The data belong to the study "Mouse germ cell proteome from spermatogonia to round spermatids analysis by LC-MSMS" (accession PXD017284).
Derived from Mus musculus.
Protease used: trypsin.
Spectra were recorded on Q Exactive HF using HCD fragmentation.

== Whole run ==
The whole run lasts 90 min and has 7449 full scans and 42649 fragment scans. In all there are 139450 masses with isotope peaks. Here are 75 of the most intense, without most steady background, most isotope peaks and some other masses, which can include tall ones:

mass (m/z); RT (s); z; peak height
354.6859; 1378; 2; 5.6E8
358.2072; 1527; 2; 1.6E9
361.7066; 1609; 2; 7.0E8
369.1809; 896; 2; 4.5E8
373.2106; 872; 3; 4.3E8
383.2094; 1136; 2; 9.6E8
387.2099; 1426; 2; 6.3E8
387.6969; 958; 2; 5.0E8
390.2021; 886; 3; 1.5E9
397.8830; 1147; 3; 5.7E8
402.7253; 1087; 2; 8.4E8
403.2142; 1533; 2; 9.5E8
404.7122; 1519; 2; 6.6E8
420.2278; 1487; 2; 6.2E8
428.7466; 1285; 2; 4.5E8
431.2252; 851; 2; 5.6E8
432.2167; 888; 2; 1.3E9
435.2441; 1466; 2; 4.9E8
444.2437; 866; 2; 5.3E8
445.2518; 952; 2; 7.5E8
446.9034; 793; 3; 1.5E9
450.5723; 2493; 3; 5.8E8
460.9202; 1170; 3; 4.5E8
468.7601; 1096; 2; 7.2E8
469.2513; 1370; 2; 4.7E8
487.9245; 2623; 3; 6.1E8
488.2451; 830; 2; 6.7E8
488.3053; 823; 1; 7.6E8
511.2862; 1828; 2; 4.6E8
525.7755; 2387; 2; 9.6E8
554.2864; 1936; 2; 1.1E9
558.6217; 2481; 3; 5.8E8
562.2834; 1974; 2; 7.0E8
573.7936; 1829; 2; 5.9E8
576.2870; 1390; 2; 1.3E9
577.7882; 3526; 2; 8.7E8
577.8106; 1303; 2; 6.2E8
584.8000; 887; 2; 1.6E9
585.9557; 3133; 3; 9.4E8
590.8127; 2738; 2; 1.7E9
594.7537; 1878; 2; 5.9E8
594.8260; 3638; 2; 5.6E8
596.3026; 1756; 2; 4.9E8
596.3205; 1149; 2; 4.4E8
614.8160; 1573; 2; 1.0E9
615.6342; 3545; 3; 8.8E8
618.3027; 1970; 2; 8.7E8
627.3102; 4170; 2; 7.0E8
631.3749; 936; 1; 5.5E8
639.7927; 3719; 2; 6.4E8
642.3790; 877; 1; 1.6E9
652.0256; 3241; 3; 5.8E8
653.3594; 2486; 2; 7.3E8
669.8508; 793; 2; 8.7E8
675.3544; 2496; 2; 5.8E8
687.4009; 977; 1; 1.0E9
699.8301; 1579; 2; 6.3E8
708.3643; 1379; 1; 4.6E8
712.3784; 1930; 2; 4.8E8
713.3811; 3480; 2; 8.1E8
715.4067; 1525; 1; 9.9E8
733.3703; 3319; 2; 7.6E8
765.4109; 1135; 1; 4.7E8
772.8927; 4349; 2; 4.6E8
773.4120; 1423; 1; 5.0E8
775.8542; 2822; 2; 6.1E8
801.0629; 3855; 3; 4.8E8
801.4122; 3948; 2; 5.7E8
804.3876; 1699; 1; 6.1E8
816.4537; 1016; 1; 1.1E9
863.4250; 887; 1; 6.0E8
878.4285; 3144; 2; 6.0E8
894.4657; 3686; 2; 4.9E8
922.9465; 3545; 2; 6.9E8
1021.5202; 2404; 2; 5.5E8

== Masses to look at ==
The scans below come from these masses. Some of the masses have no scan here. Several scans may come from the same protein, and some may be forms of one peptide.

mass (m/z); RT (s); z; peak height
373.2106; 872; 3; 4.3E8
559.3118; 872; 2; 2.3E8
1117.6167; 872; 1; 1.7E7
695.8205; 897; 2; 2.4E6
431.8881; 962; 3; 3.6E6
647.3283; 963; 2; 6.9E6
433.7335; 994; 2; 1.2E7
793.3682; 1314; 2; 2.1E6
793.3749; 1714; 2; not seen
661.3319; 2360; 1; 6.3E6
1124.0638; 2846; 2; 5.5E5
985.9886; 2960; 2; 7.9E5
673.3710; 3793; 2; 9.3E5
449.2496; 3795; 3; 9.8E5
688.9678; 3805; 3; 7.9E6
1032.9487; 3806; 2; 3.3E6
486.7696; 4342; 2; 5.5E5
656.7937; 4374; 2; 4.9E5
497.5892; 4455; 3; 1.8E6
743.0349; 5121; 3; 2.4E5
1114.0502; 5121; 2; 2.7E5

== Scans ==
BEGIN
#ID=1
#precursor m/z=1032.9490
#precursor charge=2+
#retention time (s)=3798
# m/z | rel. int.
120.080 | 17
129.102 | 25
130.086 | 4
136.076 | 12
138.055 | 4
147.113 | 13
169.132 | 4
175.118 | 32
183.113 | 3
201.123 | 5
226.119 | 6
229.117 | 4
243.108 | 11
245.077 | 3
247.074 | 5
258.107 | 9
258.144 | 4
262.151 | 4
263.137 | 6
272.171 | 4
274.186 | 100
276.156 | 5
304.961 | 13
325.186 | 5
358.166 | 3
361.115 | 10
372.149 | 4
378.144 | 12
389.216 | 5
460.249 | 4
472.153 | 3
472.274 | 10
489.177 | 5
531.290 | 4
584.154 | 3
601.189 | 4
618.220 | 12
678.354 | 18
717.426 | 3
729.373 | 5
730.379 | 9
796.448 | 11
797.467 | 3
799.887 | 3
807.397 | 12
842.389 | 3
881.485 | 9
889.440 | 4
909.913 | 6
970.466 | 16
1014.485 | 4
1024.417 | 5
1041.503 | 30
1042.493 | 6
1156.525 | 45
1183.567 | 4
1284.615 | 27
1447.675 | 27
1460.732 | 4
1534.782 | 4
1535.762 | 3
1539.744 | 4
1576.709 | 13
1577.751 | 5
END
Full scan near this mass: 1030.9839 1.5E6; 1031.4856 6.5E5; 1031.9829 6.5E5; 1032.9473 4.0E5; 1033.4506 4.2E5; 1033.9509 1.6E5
Annotated peaks: y1 175.118 | y2 274.186 | y3 389.216 | y4 460.249 | y5 531.290 | y6 678.354 | y7 807.397 | y8 970.466 | y9 1041.503 | y10 1156.525 | y11 1284.615 | y12 1447.675 | y13 1576.709 | y15²⁺ 909.913 | b2 247.074 | b3 361.115 | b4 489.177 | b5 618.220 | b8 1024.417 | b4-NH3 472.153 | b5-NH3 601.189 | int. NQ 243.108 | int. QE 258.107 | int. NQE 372.149 | imm(F) 120.080 | imm(Y) 136.076
Possible peptides:
#1 MDNQEYKDAYEFAADVR	99%
From: Bromodomain testis-specific protein (Brdt, Q91Y44)

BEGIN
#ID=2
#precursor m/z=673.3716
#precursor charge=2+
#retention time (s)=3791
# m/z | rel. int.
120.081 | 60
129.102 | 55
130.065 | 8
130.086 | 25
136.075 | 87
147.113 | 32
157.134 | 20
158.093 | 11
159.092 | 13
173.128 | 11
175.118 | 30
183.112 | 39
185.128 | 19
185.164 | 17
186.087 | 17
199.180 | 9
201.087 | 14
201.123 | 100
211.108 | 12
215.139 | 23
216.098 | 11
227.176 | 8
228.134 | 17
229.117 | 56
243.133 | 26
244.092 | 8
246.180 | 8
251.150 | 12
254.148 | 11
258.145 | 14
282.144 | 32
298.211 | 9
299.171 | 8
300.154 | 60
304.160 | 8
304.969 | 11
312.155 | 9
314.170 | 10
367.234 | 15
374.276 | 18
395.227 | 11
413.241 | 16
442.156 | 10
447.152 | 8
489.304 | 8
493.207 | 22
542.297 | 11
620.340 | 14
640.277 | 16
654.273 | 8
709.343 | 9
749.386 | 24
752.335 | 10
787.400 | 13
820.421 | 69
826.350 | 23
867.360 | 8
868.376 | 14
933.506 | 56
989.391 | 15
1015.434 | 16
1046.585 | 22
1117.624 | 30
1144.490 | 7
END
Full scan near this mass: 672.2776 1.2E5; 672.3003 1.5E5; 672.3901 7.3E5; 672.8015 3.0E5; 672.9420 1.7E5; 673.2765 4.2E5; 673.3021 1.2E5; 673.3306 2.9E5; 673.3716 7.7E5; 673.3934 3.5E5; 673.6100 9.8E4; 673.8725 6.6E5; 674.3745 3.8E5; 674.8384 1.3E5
Annotated peaks: y1 147.113 | y2 246.180 | y3 374.276 | y4 489.304 | y5 620.340 | y6 749.386 | y7 820.421 | y8 933.506 | y9 1046.585 | y10 1117.624 | b2 229.117 | b3 300.154 | b4 413.241 | y1-H2O 129.102 | y1-NH3 130.086 | b2-H2O 211.108 | b3-H2O 282.144 | b4-H2O 395.227 | a2 201.123 | int. AL-CO 157.134 | int. AL 185.128 | int. LL-CO 199.180 | int. AE 201.087 | int. LL 227.176 | int. ALL 298.211 | int. LAE 314.170 | int. AEMD 447.152
Possible peptides:
#1 EVALLAEMDKVK	99%
From: Spermatogenesis-associated serine-rich protein 2 (Spats2, Q8K1N4)

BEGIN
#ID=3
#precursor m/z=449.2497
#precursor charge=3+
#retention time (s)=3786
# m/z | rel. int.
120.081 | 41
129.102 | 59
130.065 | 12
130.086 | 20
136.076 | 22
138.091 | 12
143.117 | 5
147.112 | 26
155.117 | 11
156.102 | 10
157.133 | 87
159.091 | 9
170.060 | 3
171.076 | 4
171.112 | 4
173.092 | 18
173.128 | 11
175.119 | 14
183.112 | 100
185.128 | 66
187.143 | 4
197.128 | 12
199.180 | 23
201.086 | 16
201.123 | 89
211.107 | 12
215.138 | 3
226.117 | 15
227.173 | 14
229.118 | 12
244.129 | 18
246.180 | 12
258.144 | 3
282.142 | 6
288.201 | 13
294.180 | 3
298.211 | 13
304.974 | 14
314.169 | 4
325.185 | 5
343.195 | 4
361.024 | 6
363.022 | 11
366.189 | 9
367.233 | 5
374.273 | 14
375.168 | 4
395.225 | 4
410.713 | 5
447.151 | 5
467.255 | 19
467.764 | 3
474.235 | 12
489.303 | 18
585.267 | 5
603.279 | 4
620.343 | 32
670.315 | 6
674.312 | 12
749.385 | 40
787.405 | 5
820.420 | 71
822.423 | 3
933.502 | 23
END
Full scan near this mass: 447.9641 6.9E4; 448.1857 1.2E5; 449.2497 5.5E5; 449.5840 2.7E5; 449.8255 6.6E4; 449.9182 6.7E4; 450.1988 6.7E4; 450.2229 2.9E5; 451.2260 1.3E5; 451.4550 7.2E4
The same neutral mass as scan 2, at another charge and at about the same time. The peaks in common include scan 2's y1, y2, y3, y4, y5, y6, y7 and y8.
Annotated peaks: y1 147.112 | y2 246.180 | y3 374.273 | y4 489.303 | y5 620.343 | y6 749.385 | y7 820.420 | y7²⁺ 410.713 | y8 933.502 | y8²⁺ 467.255 | b2 229.118 | y1-H2O 129.102 | y1-NH3 130.086 | y6-H2O²⁺ 366.189 | b2-H2O 211.107 | b3-H2O 282.142 | b4-H2O 395.225 | a2 201.123 | int. ALL 298.211 | int. LAE 314.169 | int. DKV 343.195 | int. MDK 375.168 | int. AEMD 447.151 | int. MDKV 474.235
Possible peptides:
#1 EVALLAEMDKVK	99%
From: Spermatogenesis-associated serine-rich protein 2 (Spats2, Q8K1N4)

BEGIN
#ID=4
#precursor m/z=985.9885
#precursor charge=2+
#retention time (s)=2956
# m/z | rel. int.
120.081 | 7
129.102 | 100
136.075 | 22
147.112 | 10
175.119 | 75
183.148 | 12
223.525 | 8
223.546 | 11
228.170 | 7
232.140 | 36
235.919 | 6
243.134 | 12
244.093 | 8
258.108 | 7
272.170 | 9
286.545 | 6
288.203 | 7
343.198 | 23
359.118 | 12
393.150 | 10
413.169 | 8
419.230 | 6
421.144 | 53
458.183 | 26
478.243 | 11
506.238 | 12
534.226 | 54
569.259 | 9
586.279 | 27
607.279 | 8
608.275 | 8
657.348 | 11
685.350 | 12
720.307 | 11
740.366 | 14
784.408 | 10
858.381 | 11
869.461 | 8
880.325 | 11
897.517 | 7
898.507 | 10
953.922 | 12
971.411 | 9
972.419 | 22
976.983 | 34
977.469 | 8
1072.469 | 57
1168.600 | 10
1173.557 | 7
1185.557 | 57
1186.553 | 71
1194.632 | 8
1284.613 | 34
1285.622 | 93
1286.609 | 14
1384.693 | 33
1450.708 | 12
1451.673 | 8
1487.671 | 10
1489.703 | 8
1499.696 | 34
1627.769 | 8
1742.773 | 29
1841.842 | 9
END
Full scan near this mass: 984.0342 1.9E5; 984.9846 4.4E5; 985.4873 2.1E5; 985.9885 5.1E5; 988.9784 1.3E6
Annotated peaks: y1 175.119 | y4 478.243 | y5 607.279 | y8 971.411 | y9 1072.469 | y10 1185.557 | y11 1284.613 | b2 228.170 | b3 343.198 | b5 586.279 | b6 685.350 | b7 784.408 | b8 897.517 | b5-NH3 569.259 | int. DQD 359.118 | int. VDQD 458.183 | imm(Y) 136.075 | y8 iso1 972.419 | y10 iso1 1186.553 | y11 iso1 1285.622
Possible peptides:
#1 KVDQDVVITNSYETAMR picked at isotope +2	95%
From: Nipped-B-like protein (Nipbl, Q6KCD5)

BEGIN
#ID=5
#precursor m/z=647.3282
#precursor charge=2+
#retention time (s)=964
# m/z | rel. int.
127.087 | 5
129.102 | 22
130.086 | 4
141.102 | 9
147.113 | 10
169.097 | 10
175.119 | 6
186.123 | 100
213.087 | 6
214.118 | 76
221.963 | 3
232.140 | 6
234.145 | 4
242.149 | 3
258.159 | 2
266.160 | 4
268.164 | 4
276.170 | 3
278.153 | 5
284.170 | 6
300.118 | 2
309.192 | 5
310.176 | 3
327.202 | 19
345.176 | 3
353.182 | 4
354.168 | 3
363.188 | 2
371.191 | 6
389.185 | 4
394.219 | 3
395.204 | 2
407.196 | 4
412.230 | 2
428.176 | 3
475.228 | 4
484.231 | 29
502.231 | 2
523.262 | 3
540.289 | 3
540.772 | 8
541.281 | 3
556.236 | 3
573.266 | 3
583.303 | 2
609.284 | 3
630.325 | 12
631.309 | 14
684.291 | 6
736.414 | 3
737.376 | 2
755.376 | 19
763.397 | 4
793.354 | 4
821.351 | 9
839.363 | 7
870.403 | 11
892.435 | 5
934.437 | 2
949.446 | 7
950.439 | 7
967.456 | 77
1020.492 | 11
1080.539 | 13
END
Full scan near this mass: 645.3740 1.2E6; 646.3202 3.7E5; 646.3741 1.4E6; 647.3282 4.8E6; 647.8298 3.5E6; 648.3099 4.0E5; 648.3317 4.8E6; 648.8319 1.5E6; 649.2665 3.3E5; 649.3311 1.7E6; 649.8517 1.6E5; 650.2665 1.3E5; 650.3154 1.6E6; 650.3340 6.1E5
Annotated peaks: y1 147.113 | y2 284.170 | y3 412.230 | y4 540.289 | y6 755.376 | y7 870.403 | y8 967.456 | y8²⁺ 484.231 | y9 1080.539 | y9²⁺ 540.772 | b2 214.118 | b3 327.202 | y1-H2O 129.102 | y1-NH3 130.086 | y2-H2O 266.160 | y3-H2O 394.219 | y3-NH3 395.204 | y4-NH3 523.262 | y8-H2O 949.446 | y8-NH3 950.439 | y8-H2O²⁺ 475.228 | b3-H2O 309.192 | b3-NH3 310.176 | b6-NH3 609.284 | a2 186.123 | int. PD 213.087 | int. PDS 300.118 | int. PDSQ 428.176 | int. PDSQQ 556.236 | int. PDSQQQ 684.291
Possible peptides:
#1 NVLPDSQQQHK	99%
From: Bromodomain testis-specific protein (Brdt, Q91Y44)

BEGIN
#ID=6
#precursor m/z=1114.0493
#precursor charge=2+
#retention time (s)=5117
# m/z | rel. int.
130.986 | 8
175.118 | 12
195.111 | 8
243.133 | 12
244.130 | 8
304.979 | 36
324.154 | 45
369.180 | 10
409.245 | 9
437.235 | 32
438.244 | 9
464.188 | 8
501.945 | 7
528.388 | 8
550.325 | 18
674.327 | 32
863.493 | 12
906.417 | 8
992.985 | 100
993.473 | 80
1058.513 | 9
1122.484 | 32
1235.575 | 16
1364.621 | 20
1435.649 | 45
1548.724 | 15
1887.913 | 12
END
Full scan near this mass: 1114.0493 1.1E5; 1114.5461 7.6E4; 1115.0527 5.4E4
Annotated peaks: y1 175.118 | y3 464.188 | y5 674.327 | y7 906.417 | y9 1122.484 | y10 1235.575 | y11 1364.621 | y12 1435.649 | y13 1548.724 | y16 1887.913 | y17²⁺ 992.985 | b2 243.133 | b4 437.235 | b8 863.493 | a4 409.245 | int. PP 195.111 | int. PPE 324.154 | int. PPELL 550.325
Possible peptides:
#1 ELPPELLAEIESTMPLC[Carbamidomethyl]ER	98%
From: Nipped-B-like protein (Nipbl, Q6KCD5)

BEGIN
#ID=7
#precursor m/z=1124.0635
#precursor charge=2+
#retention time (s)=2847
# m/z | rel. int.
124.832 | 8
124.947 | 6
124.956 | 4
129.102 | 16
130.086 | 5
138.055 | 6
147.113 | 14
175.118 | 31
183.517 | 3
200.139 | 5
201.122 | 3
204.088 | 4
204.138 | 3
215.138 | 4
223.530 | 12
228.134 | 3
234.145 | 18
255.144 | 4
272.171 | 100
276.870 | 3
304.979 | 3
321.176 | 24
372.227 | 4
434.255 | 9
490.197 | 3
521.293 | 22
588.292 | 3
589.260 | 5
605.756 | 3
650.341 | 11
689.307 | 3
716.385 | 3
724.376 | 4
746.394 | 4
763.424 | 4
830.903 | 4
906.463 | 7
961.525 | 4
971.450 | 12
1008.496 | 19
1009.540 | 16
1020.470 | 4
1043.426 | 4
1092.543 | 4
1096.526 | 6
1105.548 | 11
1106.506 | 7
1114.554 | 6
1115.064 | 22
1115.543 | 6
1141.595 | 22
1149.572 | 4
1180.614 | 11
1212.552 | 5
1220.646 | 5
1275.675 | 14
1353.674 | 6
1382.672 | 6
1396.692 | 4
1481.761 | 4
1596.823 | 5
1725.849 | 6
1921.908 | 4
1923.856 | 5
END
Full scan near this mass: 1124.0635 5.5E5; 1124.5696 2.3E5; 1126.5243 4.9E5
Annotated peaks: y1 147.113 | y2 234.145 | y3 321.176 | y4 434.255 | y5 521.293 | y6 650.341 | y7 763.424 | y13 1275.675 | b8 971.450 | b11 1212.552 | b13 1382.672 | b15 1596.823 | b16 1725.849 | y1-H2O 129.102 | y1-NH3 130.086 | y7-NH3 746.394 | prec-H2O²⁺ 1114.554 | prec-NH3²⁺ 1115.064
Possible peptides:
#1 VSQENQREPGSGLTLESLSSK picked at isotope +1	99%
From: Bromodomain testis-specific protein (Brdt, Q91Y44)

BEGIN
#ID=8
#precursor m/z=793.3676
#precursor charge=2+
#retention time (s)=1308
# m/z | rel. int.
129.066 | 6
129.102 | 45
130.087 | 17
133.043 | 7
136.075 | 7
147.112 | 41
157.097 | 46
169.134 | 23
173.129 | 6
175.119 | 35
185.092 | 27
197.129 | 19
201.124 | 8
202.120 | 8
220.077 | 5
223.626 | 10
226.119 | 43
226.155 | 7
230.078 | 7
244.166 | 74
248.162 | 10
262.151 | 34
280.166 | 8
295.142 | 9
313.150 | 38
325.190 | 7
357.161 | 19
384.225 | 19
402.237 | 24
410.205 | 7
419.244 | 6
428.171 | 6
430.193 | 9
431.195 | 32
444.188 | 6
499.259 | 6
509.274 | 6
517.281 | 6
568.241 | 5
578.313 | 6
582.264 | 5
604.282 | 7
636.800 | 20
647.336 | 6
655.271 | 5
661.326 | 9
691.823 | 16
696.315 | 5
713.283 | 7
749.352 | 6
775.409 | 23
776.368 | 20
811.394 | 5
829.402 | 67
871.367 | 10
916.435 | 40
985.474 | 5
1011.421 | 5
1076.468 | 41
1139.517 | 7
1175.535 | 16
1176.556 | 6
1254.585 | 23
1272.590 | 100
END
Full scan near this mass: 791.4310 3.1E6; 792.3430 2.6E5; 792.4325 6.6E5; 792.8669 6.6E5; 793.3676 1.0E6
Annotated peaks: y1 147.112 | y2 244.166 | y4 402.237 | y6 604.282 | y7 661.326 | y9 829.402 | y10 916.435 | y11 1076.468 | y12 1175.535 | y13 1272.590 | y13²⁺ 636.800 | y15²⁺ 749.352 | b2 185.092 | b3 313.150 | b4 410.205 | b5 509.274 | y1-H2O 129.102 | y1-NH3 130.087 | y2-H2O 226.155 | y4-H2O 384.225 | y5-H2O 499.259 | y9-H2O 811.394 | y13-H2O 1254.585 | y14-H2O²⁺ 691.823 | b3-H2O 295.142 | a2 157.097 | int. AG 129.066 | int. PV-CO 169.134 | int. PV 197.129 | int. PQ 226.119 | int. PVC[Carbamidomethyl] 357.161 | int. PVC[Carbamidomethyl]S 444.188 | imm(C(cam)) 133.043
Possible peptides:
#1 SPQPVC[Carbamidomethyl]SPAGSDGTPK picked at isotope +1	99%
From: Nipped-B-like protein (Nipbl, Q6KCD5)

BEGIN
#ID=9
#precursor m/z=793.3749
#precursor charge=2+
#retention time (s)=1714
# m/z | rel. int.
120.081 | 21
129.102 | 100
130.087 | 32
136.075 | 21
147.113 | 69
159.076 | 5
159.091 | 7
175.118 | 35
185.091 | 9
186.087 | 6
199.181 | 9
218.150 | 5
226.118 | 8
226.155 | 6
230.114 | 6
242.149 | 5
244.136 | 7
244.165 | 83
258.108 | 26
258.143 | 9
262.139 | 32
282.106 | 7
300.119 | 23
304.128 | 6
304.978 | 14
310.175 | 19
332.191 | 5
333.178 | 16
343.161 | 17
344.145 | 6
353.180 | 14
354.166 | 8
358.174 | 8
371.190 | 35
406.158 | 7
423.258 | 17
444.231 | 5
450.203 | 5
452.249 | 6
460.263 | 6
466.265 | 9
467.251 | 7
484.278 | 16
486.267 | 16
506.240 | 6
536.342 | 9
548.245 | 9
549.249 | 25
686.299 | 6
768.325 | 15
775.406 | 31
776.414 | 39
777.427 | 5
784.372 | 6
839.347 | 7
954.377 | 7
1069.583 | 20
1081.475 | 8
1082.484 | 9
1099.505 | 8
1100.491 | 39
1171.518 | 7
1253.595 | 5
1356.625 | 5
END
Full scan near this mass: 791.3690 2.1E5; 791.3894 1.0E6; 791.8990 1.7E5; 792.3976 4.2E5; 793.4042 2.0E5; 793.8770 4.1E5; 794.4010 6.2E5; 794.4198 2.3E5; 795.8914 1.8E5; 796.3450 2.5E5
Annotated peaks: y1 147.113 | y2 262.139 | y3 333.178 | y5 549.249 | y10 1100.491 | y11 1171.518 | y13 1356.625 | b5 486.267 | b12 1253.595 | y1-H2O 129.102 | y1-NH3 130.087 | y10-H2O 1082.484 | prec-H2O²⁺ 784.372 | int. APG 226.118 | int. TGQA 358.174 | imm(F) 120.081 | imm(Y) 136.075
Possible peptides:
#1 KTGQAPGFSYTDAN[Deamidated]K	99%
From: Cytochrome c, testis-specific (Cyct, P00015)

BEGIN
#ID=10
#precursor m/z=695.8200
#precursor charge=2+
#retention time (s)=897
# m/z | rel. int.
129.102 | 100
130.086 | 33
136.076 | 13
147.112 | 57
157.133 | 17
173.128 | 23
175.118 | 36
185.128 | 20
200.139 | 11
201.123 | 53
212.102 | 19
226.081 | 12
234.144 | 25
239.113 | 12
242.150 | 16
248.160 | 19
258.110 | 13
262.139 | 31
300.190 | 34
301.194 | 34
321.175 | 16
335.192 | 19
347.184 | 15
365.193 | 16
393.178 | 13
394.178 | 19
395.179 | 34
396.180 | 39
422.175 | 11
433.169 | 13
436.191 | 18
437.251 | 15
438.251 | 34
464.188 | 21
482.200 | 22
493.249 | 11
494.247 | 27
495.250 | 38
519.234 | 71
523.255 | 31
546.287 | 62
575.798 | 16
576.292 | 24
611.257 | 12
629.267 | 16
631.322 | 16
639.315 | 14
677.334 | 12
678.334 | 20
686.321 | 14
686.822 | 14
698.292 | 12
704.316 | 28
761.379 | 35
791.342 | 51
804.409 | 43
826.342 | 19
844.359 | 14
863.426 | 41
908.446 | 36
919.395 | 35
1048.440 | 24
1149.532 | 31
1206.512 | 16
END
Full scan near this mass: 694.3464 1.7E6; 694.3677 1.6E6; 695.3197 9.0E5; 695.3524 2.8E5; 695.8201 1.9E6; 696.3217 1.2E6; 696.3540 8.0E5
Annotated peaks: y1 175.118 | y3 422.175 | y4 519.234 | y6 704.316 | y7 791.342 | y7²⁺ 396.180 | y8 919.395 | y9 1048.440 | y11 1206.512 | b2 185.128 | b3 242.150 | a2 157.133 | prec-H2O²⁺ 686.822
Possible peptides:
#1 LAGTEQSGQPC[Carbamidomethyl]SR	99%
From: Bridge-like lipid transfer protein family member 2 (Bltp2, Q5SYL3)
Another precursor seems to contribute: ENTHFSQPNSTK [z=2] - y1 147.112 | y2 248.160 | y3 335.192 | b4 482.200 | y5 546.287 | b5 629.267 | y7 761.379 | b7 844.359 | y8 908.446

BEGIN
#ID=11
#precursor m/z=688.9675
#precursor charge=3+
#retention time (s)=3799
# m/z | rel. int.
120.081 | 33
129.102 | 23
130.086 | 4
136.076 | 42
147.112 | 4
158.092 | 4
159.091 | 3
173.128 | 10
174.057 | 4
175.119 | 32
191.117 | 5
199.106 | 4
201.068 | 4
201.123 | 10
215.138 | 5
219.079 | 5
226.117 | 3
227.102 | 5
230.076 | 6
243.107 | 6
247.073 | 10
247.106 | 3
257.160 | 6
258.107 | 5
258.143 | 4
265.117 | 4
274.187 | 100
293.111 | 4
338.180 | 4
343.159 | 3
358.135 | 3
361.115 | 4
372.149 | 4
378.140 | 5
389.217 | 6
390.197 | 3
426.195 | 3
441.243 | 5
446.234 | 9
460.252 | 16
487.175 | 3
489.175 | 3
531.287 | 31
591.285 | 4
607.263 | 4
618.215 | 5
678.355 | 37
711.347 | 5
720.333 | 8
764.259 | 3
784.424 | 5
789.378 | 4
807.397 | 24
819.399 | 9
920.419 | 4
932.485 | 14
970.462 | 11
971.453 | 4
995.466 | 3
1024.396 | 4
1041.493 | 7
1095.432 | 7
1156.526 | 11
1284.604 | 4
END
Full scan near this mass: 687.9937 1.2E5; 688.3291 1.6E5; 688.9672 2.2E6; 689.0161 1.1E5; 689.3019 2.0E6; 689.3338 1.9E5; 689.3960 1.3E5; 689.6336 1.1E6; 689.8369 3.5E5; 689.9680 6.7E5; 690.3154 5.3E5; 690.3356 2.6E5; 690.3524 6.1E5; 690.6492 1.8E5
Same neutral mass as scan 1, in a different charge state and at about the same time. Shared peaks include scan 1's y4, y5, y6, y7, y8, y9, y10 and y11.
Annotated peaks: y1 175.119 | y2 274.187 | y3 389.217 | y4 460.252 | y5 531.287 | y6 678.355 | y7 807.397 | y8 970.462 | y9 1041.493 | y10 1156.526 | y11 1284.604 | b2 247.073 | b3 361.115 | b4 489.175 | b5 618.215 | b8 1024.396 | b9 1095.432 | y1-NH3 158.092 | y2-NH3 257.160 | y7-H2O 789.378 | b6-NH3 764.259 | a2 219.079 | int. DN 230.076 | int. NQ 243.107 | int. QE 258.107 | int. EY-CO 265.117 | int. EY 293.111 | int. DNQ 358.135 | int. NQE 372.149 | int. DNQE 487.175 | imm(F) 120.081 | imm(Y) 136.076
Possible peptides:
#1 MDNQEYKDAYEFAADVR	99%
From: Bromodomain testis-specific protein (Brdt, Q91Y44)

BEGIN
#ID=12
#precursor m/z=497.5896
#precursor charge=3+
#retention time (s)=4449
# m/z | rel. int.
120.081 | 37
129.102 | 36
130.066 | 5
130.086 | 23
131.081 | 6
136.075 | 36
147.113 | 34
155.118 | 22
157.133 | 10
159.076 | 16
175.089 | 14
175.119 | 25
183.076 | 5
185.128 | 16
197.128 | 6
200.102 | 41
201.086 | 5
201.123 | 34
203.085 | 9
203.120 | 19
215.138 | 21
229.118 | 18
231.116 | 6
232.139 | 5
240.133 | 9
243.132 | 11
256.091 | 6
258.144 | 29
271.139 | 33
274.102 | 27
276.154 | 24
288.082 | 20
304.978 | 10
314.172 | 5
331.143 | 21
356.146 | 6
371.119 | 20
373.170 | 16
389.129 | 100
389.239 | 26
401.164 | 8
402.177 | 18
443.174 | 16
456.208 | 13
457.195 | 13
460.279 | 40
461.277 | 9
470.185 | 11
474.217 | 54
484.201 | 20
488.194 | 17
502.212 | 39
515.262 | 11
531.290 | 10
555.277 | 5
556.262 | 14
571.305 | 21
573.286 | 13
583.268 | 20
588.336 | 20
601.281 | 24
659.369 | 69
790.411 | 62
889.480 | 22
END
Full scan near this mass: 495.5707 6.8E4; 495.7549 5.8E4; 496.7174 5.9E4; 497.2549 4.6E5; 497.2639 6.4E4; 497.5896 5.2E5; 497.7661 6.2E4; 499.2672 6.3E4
Annotated peaks: y1 147.113 | y2 276.154 | y3 389.239 | y4 460.279 | y5 588.336 | y6 659.369 | y7 790.411 | y8 889.480 | b2 159.076 | b3 274.102 | b4 389.129 | b5 502.212 | b6 601.281 | y1-H2O 129.102 | y1-NH3 130.086 | y2-H2O 258.144 | y2-NH3²⁺ 130.066 | y5-NH3 571.305 | b3-H2O 256.091 | b4-H2O 371.119 | b5-H2O 484.201 | b6-H2O 583.268 | a2 131.081 | a5 474.217 | a6 573.286 | int. AL-CO 157.133 | int. MA-CO 175.089 | int. AL 185.128 | int. AQ 200.102 | int. DI-CO 201.123 | int. MA 203.085 | int. VM-CO 203.120 | int. LE-CO 215.138 | int. DI 229.118 | int. VM 231.116 | int. LE 243.132 | int. AQA 271.139 | int. GDD 288.082 | int. ALE 314.172 | int. MAQ 331.143 | int. GDDI 401.164 | int. MAQA 402.177
Possible peptides:
#1 TGDDIVVMAQALEK picked at isotope +1	99%
From: Bromodomain testis-specific protein (Brdt, Q91Y44)

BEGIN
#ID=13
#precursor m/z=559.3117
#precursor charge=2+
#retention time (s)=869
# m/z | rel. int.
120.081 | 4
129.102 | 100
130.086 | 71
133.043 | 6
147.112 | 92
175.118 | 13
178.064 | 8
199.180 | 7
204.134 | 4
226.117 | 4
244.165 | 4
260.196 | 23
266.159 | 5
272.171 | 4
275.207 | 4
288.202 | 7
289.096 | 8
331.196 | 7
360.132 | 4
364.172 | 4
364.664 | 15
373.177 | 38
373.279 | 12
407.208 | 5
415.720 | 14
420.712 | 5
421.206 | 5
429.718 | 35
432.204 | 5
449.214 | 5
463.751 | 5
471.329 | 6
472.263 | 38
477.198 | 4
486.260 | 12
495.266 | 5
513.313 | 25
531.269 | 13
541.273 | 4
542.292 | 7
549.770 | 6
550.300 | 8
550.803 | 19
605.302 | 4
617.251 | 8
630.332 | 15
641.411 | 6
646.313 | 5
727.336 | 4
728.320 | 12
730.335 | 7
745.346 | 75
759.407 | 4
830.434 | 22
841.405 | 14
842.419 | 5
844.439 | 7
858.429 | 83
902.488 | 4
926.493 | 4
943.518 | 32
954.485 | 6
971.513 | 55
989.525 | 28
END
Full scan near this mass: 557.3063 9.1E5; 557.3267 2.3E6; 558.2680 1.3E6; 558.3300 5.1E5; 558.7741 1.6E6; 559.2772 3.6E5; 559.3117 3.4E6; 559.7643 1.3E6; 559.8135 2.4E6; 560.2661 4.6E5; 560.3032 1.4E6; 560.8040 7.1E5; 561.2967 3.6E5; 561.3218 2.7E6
Annotated peaks: y1 147.112 | y2 260.196 | y3 373.279 | y7 902.488 | y8 989.525 | y8²⁺ 495.266 | b6 745.346 | b6²⁺ 373.177 | b7 858.429 | b7²⁺ 429.718 | b8 971.513 | b8²⁺ 486.260 | y1-H2O 129.102 | y1-NH3 130.086 | b6-H2O 727.336 | b6-NH3 728.320 | b6-H2O²⁺ 364.172 | b6-NH3²⁺ 364.664 | b7-NH3 841.405 | b7-H2O²⁺ 420.712 | b7-NH3²⁺ 421.206 | b8-NH3 954.485 | a7 830.434 | a8 943.518 | prec-NH3²⁺ 550.803
Possible peptides:
#1 KSEREDLIK	99%
From: Cytochrome c, testis-specific (Cyct, P00015)

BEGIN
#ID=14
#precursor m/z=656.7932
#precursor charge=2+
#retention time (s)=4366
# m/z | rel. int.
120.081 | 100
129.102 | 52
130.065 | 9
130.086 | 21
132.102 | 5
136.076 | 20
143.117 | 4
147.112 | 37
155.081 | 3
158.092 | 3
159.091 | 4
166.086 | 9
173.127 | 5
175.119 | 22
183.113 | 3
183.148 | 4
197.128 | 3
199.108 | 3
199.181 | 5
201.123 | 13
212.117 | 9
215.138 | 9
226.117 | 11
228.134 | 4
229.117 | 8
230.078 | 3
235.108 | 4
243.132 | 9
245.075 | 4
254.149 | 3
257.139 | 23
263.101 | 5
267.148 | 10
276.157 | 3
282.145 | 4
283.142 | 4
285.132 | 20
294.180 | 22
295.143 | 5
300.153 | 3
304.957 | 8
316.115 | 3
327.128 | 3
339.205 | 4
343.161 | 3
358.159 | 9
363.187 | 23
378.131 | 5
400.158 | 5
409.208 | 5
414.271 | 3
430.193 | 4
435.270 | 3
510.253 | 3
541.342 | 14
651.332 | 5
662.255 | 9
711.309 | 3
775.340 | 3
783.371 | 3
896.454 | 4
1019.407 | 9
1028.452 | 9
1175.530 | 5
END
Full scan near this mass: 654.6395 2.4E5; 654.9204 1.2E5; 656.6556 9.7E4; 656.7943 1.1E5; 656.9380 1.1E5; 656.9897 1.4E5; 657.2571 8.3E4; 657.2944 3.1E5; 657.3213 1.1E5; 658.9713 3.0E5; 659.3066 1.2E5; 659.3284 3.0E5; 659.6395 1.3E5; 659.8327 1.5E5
Annotated peaks: y1 147.112 | y2 294.180 | y3 409.208 | y5 651.332 | y8 1028.452 | y9 1175.530 | b2 285.132 | b3 400.158 | b5 662.255 | b6 775.340 | b8 1019.407 | y1-H2O 129.102 | y1-NH3 130.086 | a2 257.139 | int. DL-CO 201.123 | int. LE-CO 215.138 | int. DL 229.117 | int. FD-CO 235.108 | int. LE 243.132 | int. ED 245.075 | int. FD 263.101 | int. DLE 358.159 | int. DFD 378.131 | imm(F) 120.081
Possible peptides:
#1 HFDFDLEDFK	99%
From: Nipped-B-like protein (Nipbl, Q6KCD5)

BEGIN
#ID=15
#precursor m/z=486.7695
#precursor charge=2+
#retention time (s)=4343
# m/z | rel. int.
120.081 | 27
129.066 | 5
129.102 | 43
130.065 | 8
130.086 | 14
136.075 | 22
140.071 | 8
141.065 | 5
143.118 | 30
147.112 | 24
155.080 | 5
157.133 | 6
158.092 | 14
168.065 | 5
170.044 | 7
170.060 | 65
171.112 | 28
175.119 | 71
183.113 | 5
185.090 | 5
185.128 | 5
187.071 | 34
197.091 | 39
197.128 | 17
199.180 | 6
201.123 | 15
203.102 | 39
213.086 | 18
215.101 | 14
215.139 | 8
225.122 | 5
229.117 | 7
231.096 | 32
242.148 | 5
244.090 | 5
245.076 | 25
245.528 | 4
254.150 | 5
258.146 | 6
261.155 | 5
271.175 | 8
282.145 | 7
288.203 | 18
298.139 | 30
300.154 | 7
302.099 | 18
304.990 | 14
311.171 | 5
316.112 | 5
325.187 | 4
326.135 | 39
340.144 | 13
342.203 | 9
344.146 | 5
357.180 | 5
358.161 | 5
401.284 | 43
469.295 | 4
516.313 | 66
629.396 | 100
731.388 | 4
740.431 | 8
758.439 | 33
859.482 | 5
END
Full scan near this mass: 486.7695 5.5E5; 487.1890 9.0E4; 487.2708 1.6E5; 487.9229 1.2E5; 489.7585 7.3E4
Annotated peaks: y1 175.119 | y2 288.203 | y3 401.284 | y4 516.313 | y5 629.396 | y6 758.439 | y7 859.482 | b2 215.101 | b3 344.146 | y1-NH3 158.092 | y2-NH3 271.175 | y6-H2O 740.431 | b2-H2O 197.091 | b3-H2O 326.135 | int. ID-CO 201.123 | int. TE-CO 203.102 | int. TE-H2O 213.086 | int. ID 229.117 | int. TE 231.096 | int. IDL 342.203 | int. EID 358.161
Possible peptides:
#1 [Acetyl]-ATEIDLLR	99%
From: Sodium channel and clathrin linker 1 (Sclt1, G5E861)

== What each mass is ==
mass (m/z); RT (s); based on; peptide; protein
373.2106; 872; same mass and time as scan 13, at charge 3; KSEREDLIK; Cyct
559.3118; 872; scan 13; KSEREDLIK; Cyct
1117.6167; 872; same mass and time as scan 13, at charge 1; KSEREDLIK; Cyct
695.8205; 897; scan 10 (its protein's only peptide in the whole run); LAGTEQSGQPC[Carbamidomethyl]SR; Bltp2 (rests on one peptide)
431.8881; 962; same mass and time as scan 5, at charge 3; NVLPDSQQQHK; Brdt
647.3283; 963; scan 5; NVLPDSQQQHK; Brdt
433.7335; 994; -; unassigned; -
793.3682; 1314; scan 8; SPQPVC[Carbamidomethyl]SPAGSDGTPK picked at isotope +1; Nipbl
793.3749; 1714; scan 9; KTGQAPGFSYTDAN[Deamidated]K; Cyct
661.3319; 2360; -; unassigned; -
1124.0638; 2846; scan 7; VSQENQREPGSGLTLESLSSK picked at isotope +1; Brdt
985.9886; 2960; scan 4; KVDQDVVITNSYETAMR picked at isotope +2; Nipbl
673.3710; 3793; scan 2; EVALLAEMDKVK; Spats2
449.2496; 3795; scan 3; EVALLAEMDKVK; Spats2
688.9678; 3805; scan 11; MDNQEYKDAYEFAADVR; Brdt
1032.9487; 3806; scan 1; MDNQEYKDAYEFAADVR; Brdt
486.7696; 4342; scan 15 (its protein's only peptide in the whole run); [Acetyl]-ATEIDLLR; Sclt1 (rests on one peptide)
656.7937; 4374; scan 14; HFDFDLEDFK; Nipbl
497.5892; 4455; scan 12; TGDDIVVMAQALEK picked at isotope +1; Brdt
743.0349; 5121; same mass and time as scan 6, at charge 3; ELPPELLAEIESTMPLC[Carbamidomethyl]ER; Nipbl
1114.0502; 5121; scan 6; ELPPELLAEIESTMPLC[Carbamidomethyl]ER; Nipbl

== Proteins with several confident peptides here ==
- Scans 1, 5, 7, 11 and 12: 4 peptides of Bromodomain testis-specific protein (Brdt, Q91Y44). These scans cover residues 110-123, 251-261, 325-341 and 868-888 of its 956 residues.
- Scans 4, 6, 8 and 14: 4 peptides of Nipped-B-like protein (Nipbl, Q6KCD5). These scans cover residues 274-289, 1044-1062, 1514-1530 and 2147-2156 of its 2798 residues.
- Scans 9 and 13: 2 peptides of Cytochrome c, testis-specific (Cyct, P00015). These scans cover residues 40-54 and 89-97 of its 105 residues.